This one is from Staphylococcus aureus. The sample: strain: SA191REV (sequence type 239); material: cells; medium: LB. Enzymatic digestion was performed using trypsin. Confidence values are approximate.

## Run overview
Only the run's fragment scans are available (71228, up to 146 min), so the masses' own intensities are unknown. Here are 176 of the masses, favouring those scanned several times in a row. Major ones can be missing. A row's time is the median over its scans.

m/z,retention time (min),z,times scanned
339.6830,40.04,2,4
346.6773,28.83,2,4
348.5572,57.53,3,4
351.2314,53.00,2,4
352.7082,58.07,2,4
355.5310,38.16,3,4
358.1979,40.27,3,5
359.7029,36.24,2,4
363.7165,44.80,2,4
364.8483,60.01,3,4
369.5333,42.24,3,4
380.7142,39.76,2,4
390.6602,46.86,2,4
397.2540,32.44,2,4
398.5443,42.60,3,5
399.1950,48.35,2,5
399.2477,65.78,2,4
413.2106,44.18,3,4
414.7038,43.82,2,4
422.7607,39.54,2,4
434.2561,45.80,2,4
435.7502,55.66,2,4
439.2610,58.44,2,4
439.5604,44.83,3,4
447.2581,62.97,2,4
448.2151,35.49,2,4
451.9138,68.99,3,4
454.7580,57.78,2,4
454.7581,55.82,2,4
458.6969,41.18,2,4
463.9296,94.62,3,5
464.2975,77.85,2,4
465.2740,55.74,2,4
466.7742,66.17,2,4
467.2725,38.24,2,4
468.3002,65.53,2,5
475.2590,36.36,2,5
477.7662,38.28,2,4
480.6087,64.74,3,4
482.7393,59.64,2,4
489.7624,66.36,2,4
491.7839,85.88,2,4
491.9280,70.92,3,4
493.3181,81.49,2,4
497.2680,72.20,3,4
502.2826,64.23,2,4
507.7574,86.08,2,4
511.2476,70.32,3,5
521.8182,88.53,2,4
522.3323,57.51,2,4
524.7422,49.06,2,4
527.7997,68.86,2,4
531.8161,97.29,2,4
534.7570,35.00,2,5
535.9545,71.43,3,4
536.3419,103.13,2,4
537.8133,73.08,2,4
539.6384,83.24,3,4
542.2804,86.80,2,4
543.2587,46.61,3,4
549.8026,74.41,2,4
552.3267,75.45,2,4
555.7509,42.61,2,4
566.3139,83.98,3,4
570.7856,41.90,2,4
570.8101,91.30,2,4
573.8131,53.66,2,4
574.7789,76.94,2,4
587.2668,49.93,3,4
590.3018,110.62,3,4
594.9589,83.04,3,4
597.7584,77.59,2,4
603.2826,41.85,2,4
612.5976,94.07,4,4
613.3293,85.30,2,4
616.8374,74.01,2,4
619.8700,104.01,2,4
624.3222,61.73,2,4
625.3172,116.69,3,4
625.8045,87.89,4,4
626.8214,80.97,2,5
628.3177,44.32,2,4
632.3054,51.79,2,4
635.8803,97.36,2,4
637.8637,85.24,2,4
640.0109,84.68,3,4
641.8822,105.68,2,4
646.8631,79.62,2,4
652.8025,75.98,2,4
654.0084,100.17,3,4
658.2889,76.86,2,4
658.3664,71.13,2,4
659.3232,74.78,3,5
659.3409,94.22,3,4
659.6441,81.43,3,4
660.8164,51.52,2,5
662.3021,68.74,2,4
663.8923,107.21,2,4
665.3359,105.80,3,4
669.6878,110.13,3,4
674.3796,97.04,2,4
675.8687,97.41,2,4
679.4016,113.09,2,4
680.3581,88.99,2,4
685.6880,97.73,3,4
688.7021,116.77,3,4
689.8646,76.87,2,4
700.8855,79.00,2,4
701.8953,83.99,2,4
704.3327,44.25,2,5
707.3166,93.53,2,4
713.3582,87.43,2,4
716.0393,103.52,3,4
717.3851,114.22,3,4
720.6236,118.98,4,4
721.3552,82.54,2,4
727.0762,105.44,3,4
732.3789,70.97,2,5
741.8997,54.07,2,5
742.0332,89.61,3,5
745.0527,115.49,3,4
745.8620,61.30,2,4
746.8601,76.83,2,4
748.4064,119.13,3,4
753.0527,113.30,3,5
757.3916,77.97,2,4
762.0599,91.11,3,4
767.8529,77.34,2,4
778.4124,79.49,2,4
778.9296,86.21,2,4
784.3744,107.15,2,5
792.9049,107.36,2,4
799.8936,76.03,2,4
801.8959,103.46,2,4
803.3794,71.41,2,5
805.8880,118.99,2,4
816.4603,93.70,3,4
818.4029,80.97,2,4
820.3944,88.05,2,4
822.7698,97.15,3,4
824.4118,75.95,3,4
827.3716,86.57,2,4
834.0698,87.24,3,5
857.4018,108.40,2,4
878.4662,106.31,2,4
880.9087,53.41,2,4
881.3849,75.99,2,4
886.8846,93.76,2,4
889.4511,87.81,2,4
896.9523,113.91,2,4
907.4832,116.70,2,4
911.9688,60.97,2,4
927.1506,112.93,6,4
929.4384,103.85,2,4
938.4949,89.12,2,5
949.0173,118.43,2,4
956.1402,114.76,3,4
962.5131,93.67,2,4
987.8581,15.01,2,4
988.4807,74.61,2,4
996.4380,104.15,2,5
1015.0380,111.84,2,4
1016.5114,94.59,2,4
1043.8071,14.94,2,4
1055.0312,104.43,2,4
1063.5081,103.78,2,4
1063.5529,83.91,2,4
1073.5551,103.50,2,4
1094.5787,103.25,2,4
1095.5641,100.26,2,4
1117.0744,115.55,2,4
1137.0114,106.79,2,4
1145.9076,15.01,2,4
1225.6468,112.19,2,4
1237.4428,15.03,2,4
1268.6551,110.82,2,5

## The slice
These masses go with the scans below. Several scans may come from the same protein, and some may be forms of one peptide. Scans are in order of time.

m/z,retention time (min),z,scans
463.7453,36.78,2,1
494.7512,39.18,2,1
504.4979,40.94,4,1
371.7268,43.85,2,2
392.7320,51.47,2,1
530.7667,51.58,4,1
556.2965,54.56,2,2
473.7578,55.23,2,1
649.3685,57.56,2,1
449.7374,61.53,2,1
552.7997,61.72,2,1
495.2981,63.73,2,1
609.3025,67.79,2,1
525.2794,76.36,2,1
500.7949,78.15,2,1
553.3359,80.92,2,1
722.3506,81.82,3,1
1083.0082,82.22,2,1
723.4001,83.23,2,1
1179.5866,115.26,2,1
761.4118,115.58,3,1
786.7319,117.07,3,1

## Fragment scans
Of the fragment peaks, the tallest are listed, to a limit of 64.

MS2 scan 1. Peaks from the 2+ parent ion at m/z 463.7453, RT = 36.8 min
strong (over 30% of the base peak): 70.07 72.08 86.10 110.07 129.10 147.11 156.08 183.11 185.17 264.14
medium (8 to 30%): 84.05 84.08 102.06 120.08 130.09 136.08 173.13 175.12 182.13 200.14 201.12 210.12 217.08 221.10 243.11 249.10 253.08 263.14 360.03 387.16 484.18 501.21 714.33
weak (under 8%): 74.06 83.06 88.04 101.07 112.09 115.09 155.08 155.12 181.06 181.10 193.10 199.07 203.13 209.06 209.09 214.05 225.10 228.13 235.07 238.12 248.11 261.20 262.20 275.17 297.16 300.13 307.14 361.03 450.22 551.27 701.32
Shortlist: {"VIYTSSEK": "very strong, 98%"}
Source protein: Chromosomal replication initiator protein DnaA (dnaA, P68867)
Assigned peaks: 72.08 (imm. V); 74.06 (imm. T); 84.05 (imm. E-H2O); 84.08 (imm. K-NH3); 86.10 (imm. L/I); 102.06 (imm. E); 129.10 (y1-H2O); 130.09 (y1-NH3); 136.08 (imm. Y); 147.11 (y1); 185.17 (a2); 450.22 (y4); 551.27 (y5); 714.33 (y6)

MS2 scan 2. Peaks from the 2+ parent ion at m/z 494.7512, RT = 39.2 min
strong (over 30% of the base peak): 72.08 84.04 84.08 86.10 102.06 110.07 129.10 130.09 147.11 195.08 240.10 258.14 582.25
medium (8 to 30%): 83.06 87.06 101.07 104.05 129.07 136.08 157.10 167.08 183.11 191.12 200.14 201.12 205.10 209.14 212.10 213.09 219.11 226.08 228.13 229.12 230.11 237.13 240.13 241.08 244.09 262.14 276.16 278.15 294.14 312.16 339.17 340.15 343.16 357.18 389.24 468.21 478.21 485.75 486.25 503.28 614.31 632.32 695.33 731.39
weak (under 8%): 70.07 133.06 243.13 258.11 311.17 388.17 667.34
Shortlist: {"QEVENLEK": "very strong, 99%"}
Source protein: Chromosomal replication initiator protein DnaA (dnaA, P68867)
Assigned peaks: 72.08 (imm. V); 84.04 (imm. E-H2O); 84.08 (imm. K-NH3); 86.10 (imm. L/I); 87.06 (imm. N); 101.07 (a1); 102.06 (imm. E); 129.10 (y1-H2O); 130.09 (y1-NH3); 147.11 (y1); 200.14 (internal NL-CO); 201.12 (internal EV-CO); 226.08 (internal EN-H2O); 228.13 (internal NL); 229.12 (internal EV); 230.11 (a2); 240.10 (b2-H2O); 241.08 (b2-NH3); 243.13 (internal LE); 244.09 (internal EN); 258.11 (b2); 258.14 (y2-H2O); 276.16 (y2); 339.17 (b3-H2O); 340.15 (b3-NH3); 343.16 (internal VEN); 357.18 (b3); 389.24 (y3); 468.21 (b4-H2O); 485.75 (parent-H2O 2+); 486.25 (y4-NH3); 503.28 (y4); 582.25 (b5-H2O); 614.31 (y5-H2O); 632.32 (y5); 695.33 (b6-H2O); 731.39 (y6)

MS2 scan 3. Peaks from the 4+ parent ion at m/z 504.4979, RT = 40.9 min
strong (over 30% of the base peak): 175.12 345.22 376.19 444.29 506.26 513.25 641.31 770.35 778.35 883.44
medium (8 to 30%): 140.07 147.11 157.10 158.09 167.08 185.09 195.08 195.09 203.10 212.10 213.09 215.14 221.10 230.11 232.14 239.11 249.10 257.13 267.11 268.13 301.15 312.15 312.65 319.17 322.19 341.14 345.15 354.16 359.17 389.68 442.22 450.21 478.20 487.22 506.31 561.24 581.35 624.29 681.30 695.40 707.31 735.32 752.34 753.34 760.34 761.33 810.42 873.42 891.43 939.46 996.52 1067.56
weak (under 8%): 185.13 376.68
Shortlist: {"ETTKPSTETTEDNHVLGR": "strong, 90%"}
Source protein: Chromosomal replication initiator protein DnaA (dnaA, P68867)
Assigned peaks: 158.09 (y1-NH3); 175.12 (y1); 203.10 (a2); 213.09 (b2-H2O); 232.14 (y2); 345.22 (y3); 444.29 (y4); 581.35 (y5); 695.40 (y6); 810.42 (y7); 939.46 (y8)

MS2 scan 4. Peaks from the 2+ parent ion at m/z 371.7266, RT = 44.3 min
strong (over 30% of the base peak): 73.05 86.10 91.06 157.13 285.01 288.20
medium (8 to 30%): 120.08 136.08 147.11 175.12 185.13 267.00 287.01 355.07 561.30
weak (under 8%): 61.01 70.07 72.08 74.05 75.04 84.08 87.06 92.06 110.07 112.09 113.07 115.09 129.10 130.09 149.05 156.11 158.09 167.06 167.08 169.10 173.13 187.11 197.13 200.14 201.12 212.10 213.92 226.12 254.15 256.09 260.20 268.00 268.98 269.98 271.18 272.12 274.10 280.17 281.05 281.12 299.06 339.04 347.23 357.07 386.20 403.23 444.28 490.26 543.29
Shortlist: {"ALNPSLK": "strong, 95%"}
Source protein: Argininosuccinate synthase (argG, P63644)
Assigned peaks: 70.07 (imm. P); 84.08 (imm. K-NH3); 86.10 (imm. L/I); 87.06 (imm. N); 129.10 (y1-H2O); 130.09 (y1-NH3); 147.11 (y1); 157.13 (a2); 185.13 (b2); 260.20 (y2); 271.18 (a3); 347.23 (y3); 444.28 (y4)

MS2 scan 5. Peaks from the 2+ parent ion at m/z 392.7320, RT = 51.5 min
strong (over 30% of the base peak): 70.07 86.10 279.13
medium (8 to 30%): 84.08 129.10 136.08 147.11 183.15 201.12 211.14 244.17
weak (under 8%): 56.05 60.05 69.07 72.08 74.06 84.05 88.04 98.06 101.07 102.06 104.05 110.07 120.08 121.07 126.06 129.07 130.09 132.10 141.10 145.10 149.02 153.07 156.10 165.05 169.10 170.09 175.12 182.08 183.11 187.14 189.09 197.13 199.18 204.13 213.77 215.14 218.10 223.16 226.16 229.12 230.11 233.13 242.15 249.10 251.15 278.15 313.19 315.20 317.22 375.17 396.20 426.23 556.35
Shortlist: {"DIIQAPK": "moderate, 80%"}
Source protein: Chromosomal replication initiator protein DnaA (dnaA, P68867), if the peptide is right
Assigned peaks: 70.07 (imm. P); 84.05 (imm. Q-NH3); 84.08 (imm. K-NH3); 86.10 (imm. L/I); 88.04 (a1); 101.07 (imm. Q); 129.10 (y1-H2O); 130.09 (y1-NH3); 147.11 (y1); 201.12 (a2); 226.16 (y2-H2O); 229.12 (b2); 244.17 (y2); 313.19 (internal IQA); 315.20 (y3); 426.23 (y4-NH3); 556.35 (y5)

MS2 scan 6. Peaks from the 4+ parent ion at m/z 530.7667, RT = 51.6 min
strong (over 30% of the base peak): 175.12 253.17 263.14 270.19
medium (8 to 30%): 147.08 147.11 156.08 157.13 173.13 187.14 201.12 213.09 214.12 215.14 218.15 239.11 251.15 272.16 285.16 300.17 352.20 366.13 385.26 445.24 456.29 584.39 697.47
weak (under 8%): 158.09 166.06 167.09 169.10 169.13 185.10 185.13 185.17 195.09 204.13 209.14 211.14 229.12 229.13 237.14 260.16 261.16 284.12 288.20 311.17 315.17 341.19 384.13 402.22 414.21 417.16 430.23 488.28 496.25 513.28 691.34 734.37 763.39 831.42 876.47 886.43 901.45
Shortlist: {"THLMHAIGHHVLDNNPDAK": "strong, 90%"}
Source protein: Chromosomal replication initiator protein DnaA (dnaA, P68867)
Assigned peaks: 147.11 (y1); 167.09 (y3 2+); 201.12 (y2-NH3); 218.15 (y2); 239.11 (b2); 315.17 (y3-H2O); 352.20 (b3); 430.23 (y4); 691.34 (b6); 886.43 (y8)

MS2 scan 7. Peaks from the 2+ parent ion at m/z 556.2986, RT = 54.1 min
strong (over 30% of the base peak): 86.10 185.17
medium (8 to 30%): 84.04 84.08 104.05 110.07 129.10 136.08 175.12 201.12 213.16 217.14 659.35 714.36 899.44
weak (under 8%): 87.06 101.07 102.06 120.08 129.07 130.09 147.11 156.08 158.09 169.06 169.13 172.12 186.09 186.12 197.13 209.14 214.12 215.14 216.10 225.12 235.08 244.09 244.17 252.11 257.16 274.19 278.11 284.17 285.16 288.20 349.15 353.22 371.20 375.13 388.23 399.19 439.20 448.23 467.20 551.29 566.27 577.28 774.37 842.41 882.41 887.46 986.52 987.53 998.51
Shortlist: {"IVGQYYNVR": "very strong, 99%"}
Source protein: Chromosomal replication initiator protein DnaA (dnaA, P68867)
Assigned peaks: 84.04 (imm. Q-NH3); 86.10 (imm. L/I); 87.06 (imm. N); 101.07 (imm. Q); 136.08 (imm. Y); 158.09 (y1-NH3); 175.12 (y1); 185.17 (a2); 186.09 (internal GQ); 186.12 (internal NV-CO); 213.16 (b2); 214.12 (internal NV); 257.16 (y2-NH3); 274.19 (y2); 278.11 (internal YN); 285.16 (internal VGQ); 349.15 (internal GQY); 371.20 (y3-NH3); 388.23 (y3); 551.29 (y4); 714.36 (y5); 842.41 (y6); 882.41 (y7-NH3); 899.44 (y7); 998.51 (y8)

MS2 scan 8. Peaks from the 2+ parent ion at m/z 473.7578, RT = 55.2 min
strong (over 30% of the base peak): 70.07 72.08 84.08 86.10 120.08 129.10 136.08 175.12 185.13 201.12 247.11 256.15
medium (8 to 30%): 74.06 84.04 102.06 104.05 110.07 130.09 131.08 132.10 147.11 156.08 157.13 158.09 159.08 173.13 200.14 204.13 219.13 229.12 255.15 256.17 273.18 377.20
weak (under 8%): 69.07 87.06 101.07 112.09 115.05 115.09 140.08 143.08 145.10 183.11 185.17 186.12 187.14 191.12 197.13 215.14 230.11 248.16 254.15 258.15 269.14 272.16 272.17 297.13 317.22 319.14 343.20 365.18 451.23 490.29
Shortlist: {"VEDILTEK": "very strong, 99%"}
Source protein: GTP pyrophosphokinase (relA, P0A0F0)
Assigned peaks: 72.08 (imm. V); 74.06 (imm. T); 84.04 (imm. E-H2O); 84.08 (imm. K-NH3); 86.10 (imm. L/I); 102.06 (imm. E); 129.10 (y1-H2O); 130.09 (y1-NH3); 147.11 (y1); 201.12 (a2); 229.12 (b2); 258.15 (y2-H2O); 377.20 (y3); 490.29 (y4)

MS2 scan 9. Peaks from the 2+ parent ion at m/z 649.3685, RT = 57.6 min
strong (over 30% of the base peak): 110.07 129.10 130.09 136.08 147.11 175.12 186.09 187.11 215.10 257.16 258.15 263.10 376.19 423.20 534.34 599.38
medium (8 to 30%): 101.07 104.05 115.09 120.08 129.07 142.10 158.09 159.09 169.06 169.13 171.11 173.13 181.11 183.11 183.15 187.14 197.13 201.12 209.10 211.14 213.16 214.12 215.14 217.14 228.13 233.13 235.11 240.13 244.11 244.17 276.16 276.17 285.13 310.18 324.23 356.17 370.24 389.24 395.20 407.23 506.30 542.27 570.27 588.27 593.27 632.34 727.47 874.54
Shortlist: {"DVAHFKPIIEK isolated at M+1": "very strong, 99%"}
Source protein: Argininosuccinate synthase (argG, P63644)
Assigned peaks: 110.07 (imm. H); 120.08 (imm. F); 129.10 (y1-H2O); 130.09 (y1-NH3); 147.11 (y1); 187.11 (a2); 215.10 (b2); 258.15 (a3); 276.16 (y2); 324.23 (internal PII); 356.17 (internal AHF); 389.24 (y3); 395.20 (a4); 423.20 (b4); 506.30 (y8 2+); 542.27 (a5); 570.27 (b5); 599.38 (y5); 727.47 (y6); 874.54 (y7)

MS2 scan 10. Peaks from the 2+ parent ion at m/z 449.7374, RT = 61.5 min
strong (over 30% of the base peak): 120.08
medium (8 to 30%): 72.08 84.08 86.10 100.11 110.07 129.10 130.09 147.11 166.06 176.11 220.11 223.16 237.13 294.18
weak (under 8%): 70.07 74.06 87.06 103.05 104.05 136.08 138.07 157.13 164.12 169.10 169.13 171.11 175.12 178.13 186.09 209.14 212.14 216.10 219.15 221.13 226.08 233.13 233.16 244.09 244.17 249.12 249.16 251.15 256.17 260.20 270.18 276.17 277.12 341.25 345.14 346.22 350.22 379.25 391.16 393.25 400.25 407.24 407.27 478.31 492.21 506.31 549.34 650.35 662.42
Shortlist: {"FTNEFIK": "very strong, 98%"}
Source protein: Chromosomal replication initiator protein DnaA (dnaA, P68867)
Assigned peaks: 74.06 (imm. T); 84.08 (imm. K-NH3); 86.10 (imm. L/I); 87.06 (imm. N); 120.08 (imm. F); 129.10 (y1-H2O); 130.09 (y1-NH3); 147.11 (y1); 221.13 (a2); 249.12 (b2); 260.20 (y2); 345.14 (internal TNE); 391.16 (internal NEF); 407.27 (y3); 492.21 (b4); 650.35 (y5)
Likely co-fragmented peptide: VHIGVVFK/2 at m/z 449.78, with 237.13 (b2); 294.18 (y2); 350.22 (b3); 393.25 (y3); 407.24 (b4); 506.31 (b5); 549.34 (y5); 662.42 (y6)

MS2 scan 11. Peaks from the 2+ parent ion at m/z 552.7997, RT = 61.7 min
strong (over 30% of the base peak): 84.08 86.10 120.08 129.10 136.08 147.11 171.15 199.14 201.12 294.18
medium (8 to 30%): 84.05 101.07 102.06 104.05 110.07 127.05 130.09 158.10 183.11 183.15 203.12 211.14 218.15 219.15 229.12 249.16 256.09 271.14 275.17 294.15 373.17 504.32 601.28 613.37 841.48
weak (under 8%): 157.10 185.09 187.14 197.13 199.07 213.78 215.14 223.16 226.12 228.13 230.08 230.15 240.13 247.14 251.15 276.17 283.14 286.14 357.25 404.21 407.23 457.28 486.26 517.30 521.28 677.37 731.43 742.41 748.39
Shortlist: {"DLKEDPIFK": "very strong, 99%"}
Source protein: Chromosomal replication initiator protein DnaA (dnaA, P68867)
Assigned peaks: 84.05 (imm. E-H2O); 84.08 (imm. K-NH3); 86.10 (imm. L/I); 102.06 (imm. E); 120.08 (imm. F); 129.10 (y1-H2O); 130.09 (y1-NH3); 147.11 (y1); 201.12 (a2); 229.12 (b2); 276.17 (y2-H2O); 294.18 (y2); 373.17 (internal KED); 486.26 (b4); 504.32 (y4); 601.28 (b5); 748.39 (y6)

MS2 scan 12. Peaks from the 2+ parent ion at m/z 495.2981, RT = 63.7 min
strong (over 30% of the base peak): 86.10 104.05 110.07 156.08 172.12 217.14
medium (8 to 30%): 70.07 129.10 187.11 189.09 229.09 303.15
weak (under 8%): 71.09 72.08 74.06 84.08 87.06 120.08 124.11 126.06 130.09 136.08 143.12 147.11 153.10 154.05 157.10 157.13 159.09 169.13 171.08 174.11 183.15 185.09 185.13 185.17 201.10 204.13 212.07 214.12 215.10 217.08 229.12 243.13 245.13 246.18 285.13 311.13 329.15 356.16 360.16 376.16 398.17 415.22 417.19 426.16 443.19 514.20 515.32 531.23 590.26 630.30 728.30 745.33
Shortlist: {"ALETITLTK": "strong, 85%"}
Source protein: Argininosuccinate synthase (argG, P63644)
Assigned peaks: 74.06 (imm. T); 84.08 (imm. K-NH3); 86.10 (imm. L/I); 129.10 (y1-H2O); 130.09 (y1-NH3); 147.11 (y1); 157.13 (a2); 185.13 (b2); 415.22 (b4)

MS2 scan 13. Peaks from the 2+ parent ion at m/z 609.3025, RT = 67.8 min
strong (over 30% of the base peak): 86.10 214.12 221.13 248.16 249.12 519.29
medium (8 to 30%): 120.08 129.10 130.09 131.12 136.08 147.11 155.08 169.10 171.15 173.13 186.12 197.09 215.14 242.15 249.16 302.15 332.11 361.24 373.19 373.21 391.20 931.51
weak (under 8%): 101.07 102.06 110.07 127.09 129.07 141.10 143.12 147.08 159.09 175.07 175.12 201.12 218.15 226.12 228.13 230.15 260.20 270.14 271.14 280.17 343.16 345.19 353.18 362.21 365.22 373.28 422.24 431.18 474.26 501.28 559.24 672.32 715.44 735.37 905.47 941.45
Shortlist: {"YIDNVQYFR": "weak, 55%"}
Source protein: GTP pyrophosphokinase (relA, P0A0F0), if the peptide is right
Assigned peaks: 86.10 (imm. L/I); 101.07 (imm. Q); 120.08 (imm. F); 136.08 (imm. Y); 175.12 (y1); 249.16 (a2); 343.16 (internal IDN); 391.20 (internal VQY); 941.45 (y7)

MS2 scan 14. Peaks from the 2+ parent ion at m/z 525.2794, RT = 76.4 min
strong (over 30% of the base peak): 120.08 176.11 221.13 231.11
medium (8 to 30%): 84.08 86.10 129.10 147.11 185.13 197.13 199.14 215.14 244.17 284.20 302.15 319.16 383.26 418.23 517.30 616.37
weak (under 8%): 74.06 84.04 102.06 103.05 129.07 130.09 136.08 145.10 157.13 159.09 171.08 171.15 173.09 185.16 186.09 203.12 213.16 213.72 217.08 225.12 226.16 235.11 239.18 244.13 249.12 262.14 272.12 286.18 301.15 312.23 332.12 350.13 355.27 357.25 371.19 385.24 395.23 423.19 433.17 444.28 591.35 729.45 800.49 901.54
Shortlist: {"ELTDFSLPK": "very strong, 99%"}
Source protein: Chromosomal replication initiator protein DnaA (dnaA, P68867)
Assigned peaks: 74.06 (imm. T); 84.04 (imm. E-H2O); 84.08 (imm. K-NH3); 86.10 (imm. L/I); 102.06 (a1); 120.08 (imm. F); 129.10 (y1-H2O); 130.09 (y1-NH3); 147.11 (y1); 215.14 (a2); 225.12 (b2-H2O); 226.16 (y2-H2O); 244.17 (y2); 332.12 (internal DFS-H2O); 350.13 (internal DFS); 357.25 (y3); 444.28 (y4); 591.35 (y5)
Likely co-fragmented peptide: FTALVVVGDK/2 at m/z 524.81, with 249.12 (b2); 262.14 (y2); 319.16 (y3); 418.23 (y4); 517.30 (y5); 616.37 (y6); 729.45 (y7); 800.49 (y8); 901.54 (y9)

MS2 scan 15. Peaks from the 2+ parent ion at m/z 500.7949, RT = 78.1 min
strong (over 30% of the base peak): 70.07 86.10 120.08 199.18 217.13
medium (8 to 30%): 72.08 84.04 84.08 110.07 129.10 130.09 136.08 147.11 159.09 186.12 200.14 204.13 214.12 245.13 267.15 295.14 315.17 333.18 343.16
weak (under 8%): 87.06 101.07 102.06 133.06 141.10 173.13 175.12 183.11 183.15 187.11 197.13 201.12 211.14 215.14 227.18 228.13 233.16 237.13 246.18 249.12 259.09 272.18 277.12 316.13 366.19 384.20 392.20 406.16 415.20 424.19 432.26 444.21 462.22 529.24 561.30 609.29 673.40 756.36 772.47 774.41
Shortlist: {"LINVEWVK": "very strong, 99%"}
Source protein: GTP pyrophosphokinase (relA, P0A0F0)
Assigned peaks: 72.08 (imm. V); 84.04 (imm. E-H2O); 84.08 (imm. K-NH3); 86.10 (imm. L/I); 87.06 (imm. N); 102.06 (imm. E); 129.10 (y1-H2O); 130.09 (y1-NH3); 147.11 (y1); 159.09 (imm. W); 199.18 (a2); 227.18 (b2); 246.18 (y2); 343.16 (internal NVE); 415.20 (internal VEW); 432.26 (y3); 529.24 (internal NVEW); 561.30 (y4); 774.41 (y6)

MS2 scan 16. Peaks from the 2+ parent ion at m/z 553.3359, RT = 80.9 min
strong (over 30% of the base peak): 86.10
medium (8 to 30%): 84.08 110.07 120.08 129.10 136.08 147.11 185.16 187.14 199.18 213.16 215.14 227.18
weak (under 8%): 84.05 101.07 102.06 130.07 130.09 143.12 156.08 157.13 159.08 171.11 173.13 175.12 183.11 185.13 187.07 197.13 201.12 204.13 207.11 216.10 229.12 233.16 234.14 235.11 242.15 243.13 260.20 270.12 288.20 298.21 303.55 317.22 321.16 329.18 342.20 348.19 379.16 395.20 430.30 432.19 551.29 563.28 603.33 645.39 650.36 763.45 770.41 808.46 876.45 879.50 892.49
Shortlist: {"LLAYSQLLGK": "strong, 90%"}
Source protein: Chromosomal replication initiator protein DnaA (dnaA, P68867)
Assigned peaks: 84.05 (imm. Q-NH3); 84.08 (imm. K-NH3); 86.10 (imm. L/I); 101.07 (imm. Q); 129.10 (y1-H2O); 130.09 (y1-NH3); 136.08 (imm. Y); 143.12 (internal LG-CO); 147.11 (y1); 157.13 (internal LA-CO); 171.11 (internal LG); 185.13 (internal LA); 199.18 (a2); 204.13 (y2); 207.11 (internal AY-CO); 216.10 (internal SQ); 227.18 (b2); 235.11 (internal AY); 242.15 (internal QL); 298.21 (b3); 317.22 (y3); 329.18 (internal SQL); 348.19 (internal LAY); 379.16 (internal YSQ); 430.30 (y4); 645.39 (y6); 808.46 (y7); 879.50 (y8)

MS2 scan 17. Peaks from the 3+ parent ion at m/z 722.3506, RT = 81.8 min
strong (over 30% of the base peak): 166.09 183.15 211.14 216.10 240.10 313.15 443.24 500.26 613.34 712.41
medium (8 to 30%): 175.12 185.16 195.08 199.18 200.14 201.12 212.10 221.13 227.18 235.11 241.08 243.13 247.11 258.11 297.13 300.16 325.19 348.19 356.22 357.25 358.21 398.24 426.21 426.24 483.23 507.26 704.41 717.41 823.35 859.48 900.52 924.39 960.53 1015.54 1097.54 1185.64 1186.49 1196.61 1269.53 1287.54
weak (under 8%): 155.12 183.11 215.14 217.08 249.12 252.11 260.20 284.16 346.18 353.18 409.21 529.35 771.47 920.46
Shortlist: {"EQFNAHNTFDTFVIGPGNR isolated at M+1": "strong, 90%"}
Source protein: Chromosomal replication initiator protein DnaA (dnaA, P68867)
Assigned peaks: 175.12 (y1); 212.10 (internal GPG); 240.10 (b2-H2O); 241.08 (b2-NH3); 258.11 (b2); 325.19 (internal IGPG); 346.18 (y3); 348.19 (y7-NH3 2+); 426.21 (y4-NH3); 443.24 (y4); 483.23 (y5-NH3); 500.26 (y5); 613.34 (y6); 712.41 (y7); 823.35 (b7-H2O); 859.48 (y8); 924.39 (b8-H2O); 960.53 (y9); 1186.49 (b10-H2O); 1287.54 (b11-H2O)

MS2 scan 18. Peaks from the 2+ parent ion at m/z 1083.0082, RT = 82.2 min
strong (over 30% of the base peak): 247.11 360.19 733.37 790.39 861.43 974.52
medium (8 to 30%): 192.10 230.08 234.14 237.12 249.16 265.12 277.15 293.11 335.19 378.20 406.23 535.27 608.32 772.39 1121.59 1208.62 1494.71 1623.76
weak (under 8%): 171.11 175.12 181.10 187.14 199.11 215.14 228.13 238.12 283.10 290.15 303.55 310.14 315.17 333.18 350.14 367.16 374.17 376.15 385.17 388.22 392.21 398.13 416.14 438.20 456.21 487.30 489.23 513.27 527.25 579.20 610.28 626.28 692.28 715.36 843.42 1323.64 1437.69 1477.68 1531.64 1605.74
Shortlist: {"EQFNAHNTFDTFVIGPGN(+0.98)R": "very weak, 15%", "EQFNAHN(+0.98)TFDTFVIGPGNR": "very weak, 10%", "EQFN(+0.98)AHNTFDTFVIGPGNR": "very weak, 10%"}
Source protein: Chromosomal replication initiator protein DnaA (dnaA, P68867), if the peptide is right
Assigned peaks for the first candidate: 175.12 (y1); 290.15 (y2)

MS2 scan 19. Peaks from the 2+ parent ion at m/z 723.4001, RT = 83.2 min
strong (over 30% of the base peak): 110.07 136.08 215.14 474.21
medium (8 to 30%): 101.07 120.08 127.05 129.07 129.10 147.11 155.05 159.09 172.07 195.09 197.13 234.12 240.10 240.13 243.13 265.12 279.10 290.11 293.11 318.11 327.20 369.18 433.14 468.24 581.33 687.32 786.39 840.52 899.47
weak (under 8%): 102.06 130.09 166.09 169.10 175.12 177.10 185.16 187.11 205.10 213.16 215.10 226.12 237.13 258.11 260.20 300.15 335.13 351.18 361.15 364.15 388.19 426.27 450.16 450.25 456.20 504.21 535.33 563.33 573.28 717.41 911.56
Shortlist: {"EIYEAPAAEVILK": "strong, 90%"}
Source protein: Argininosuccinate synthase (argG, P63644)
Assigned peaks: 102.06 (a1); 129.10 (y1-H2O); 130.09 (y1-NH3); 136.08 (imm. Y); 147.11 (y1); 215.14 (a2); 240.13 (internal APA); 243.13 (b2); 260.20 (y2); 300.15 (internal AEV); 364.15 (internal YEA); 369.18 (internal EAPA); 388.19 (b3-H2O); 468.24 (internal PAAEV); 581.33 (internal PAAEVI); 840.52 (y8); 911.56 (y9)

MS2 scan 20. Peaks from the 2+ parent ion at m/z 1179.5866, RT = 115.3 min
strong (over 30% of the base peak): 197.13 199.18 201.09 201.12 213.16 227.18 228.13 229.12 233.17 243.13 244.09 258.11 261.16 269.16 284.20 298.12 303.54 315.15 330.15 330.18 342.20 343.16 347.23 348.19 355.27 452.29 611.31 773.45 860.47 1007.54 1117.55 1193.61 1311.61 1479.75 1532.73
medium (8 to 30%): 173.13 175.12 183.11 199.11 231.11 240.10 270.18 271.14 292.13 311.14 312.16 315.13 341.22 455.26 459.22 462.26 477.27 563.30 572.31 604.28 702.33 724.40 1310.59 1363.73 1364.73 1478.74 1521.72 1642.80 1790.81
Shortlist: {"QFAEQLYN(+0.98)GLWFSPLTDSLK": "strong, 90%"}
Source protein: Argininosuccinate synthase (argG, P63644)
Assigned peaks: 330.15 (b3-NH3); 347.23 (y3); 462.26 (y4); 563.30 (y5); 604.28 (b5); 773.45 (y7); 860.47 (y8); 1007.54 (y9); 1193.61 (y10); 1363.73 (y12); 1364.73 (y12 isotope); 1478.74 (y13); 1479.75 (y13 isotope)

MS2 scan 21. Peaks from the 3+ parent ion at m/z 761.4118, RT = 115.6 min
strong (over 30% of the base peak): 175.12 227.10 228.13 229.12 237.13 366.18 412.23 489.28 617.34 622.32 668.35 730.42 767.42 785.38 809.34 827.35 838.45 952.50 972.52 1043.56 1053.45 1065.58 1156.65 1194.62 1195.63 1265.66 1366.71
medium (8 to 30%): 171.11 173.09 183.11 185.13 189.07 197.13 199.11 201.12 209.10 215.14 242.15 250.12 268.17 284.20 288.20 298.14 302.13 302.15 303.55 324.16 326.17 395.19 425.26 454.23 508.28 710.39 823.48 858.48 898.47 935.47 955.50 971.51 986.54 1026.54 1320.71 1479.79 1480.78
Shortlist: {"LDIPPEALNYIANQIQSNIR": "very strong, 99%"}
Source protein: Chromosomal replication initiator protein DnaA (dnaA, P68867)
Assigned peaks: 175.12 (y1); 201.12 (a2); 229.12 (b2); 288.20 (y2); 298.14 (internal PEA); 324.16 (internal PPE); 326.17 (internal DIP); 395.19 (internal PPEA); 489.28 (y4); 508.28 (internal PPEAL); 617.34 (y5); 622.32 (internal PPEALN); 730.42 (y6); 858.48 (y7); 955.50 (y8-NH3); 972.52 (y8); 1026.54 (y9-NH3); 1043.56 (y9); 1156.65 (y10)
Likely co-fragmented peptide: VHETDTGSPEVQIAVLTAEINAVNEHLR/4 at m/z 761.40, with 237.13 (b2); 366.18 (b3); 425.26 (y3); 668.35 (y5); 767.42 (y6); 827.35 (b8); 838.45 (y7); 952.50 (y8); 1053.45 (b10); 1065.58 (y9); 1194.62 (y10); 1265.66 (y11); 1366.71 (y12); 1479.79 (y13)

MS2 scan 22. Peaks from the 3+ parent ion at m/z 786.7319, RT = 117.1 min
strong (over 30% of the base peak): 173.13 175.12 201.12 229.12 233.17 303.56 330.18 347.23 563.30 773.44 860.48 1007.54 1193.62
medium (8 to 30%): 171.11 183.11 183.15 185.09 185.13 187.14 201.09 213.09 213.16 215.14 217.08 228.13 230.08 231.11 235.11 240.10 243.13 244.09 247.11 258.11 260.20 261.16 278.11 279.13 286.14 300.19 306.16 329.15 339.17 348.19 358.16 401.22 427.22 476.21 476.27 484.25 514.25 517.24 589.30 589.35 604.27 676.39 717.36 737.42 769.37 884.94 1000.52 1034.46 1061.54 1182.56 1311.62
Shortlist: {"QFAEQLYNGLWFSPLTDSLK isolated at M+1": "strong, 90%", "QFAEQLYN(+0.98)GLWFSPLTDSLK": "very weak, 10%"}
Source protein: Argininosuccinate synthase (argG, P63644)
Assigned peaks for the first candidate: 260.20 (y2); 329.15 (internal AEQ); 330.18 (y6-NH3 2+); 347.23 (y3); 427.22 (internal PLTD); 476.21 (b4); 514.25 (internal PLTDS); 563.30 (y5); 604.27 (b5); 676.39 (y6); 717.36 (b6); 773.44 (y7); 860.48 (y8); 1007.54 (y9); 1034.46 (b9-NH3); 1193.62 (y10)

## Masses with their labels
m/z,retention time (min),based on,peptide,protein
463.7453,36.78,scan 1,VIYTSSEK,dnaA
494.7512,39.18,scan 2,QEVENLEK,dnaA
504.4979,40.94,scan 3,ETTKPSTETTEDNHVLGR,dnaA
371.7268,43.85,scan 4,ALNPSLK,argG
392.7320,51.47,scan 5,DIIQAPK (uncertain),"dnaA, if the peptide is right"
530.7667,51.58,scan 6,THLMHAIGHHVLDNNPDAK,dnaA
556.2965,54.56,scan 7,IVGQYYNVR,dnaA
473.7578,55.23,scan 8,VEDILTEK,relA
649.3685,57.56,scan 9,DVAHFKPIIEK isolated at M+1,argG
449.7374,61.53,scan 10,FTNEFIK,dnaA
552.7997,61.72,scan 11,DLKEDPIFK,dnaA
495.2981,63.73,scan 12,ALETITLTK,argG
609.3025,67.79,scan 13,YIDNVQYFR (uncertain),"relA, if the peptide is right"
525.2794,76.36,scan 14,ELTDFSLPK,dnaA
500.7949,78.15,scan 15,LINVEWVK,relA
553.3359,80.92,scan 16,LLAYSQLLGK,dnaA
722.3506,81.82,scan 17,EQFNAHNTFDTFVIGPGNR isolated at M+1,dnaA
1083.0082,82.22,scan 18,EQFNAHNTFDTFVIGPGN(+0.98)R (only a guess),"dnaA, if the peptide is right"
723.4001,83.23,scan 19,EIYEAPAAEVILK,argG
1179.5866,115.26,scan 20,QFAEQLYN(+0.98)GLWFSPLTDSLK,argG
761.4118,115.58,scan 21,LDIPPEALNYIANQIQSNIR,dnaA
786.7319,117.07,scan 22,QFAEQLYNGLWFSPLTDSLK isolated at M+1,argG

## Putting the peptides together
- Scans 1, 2, 3, 6, 7, 10, 11, 14, 16, 17 and 21: 11 peptides of Chromosomal replication initiator protein DnaA (dnaA, P68867). These scans cover residues 96-132, 163-196, 299-318, 327-336, 367-375, 401-409 and 432-448 of its 453 residues. Scans 5 and 18 may belong here too.
- Scans 4, 9, 12, 19, 20 and 22: 5 peptides of Argininosuccinate synthase (argG, P63644). These scans cover residues 132-138, 268-280 and 284-323 of its 401 residues.
- Scans 8 and 15: 2 peptides of GTP pyrophosphokinase (relA, P0A0F0). These scans cover residues 516-523 and 644-651 of its 736 residues. Scan 13 may belong here too.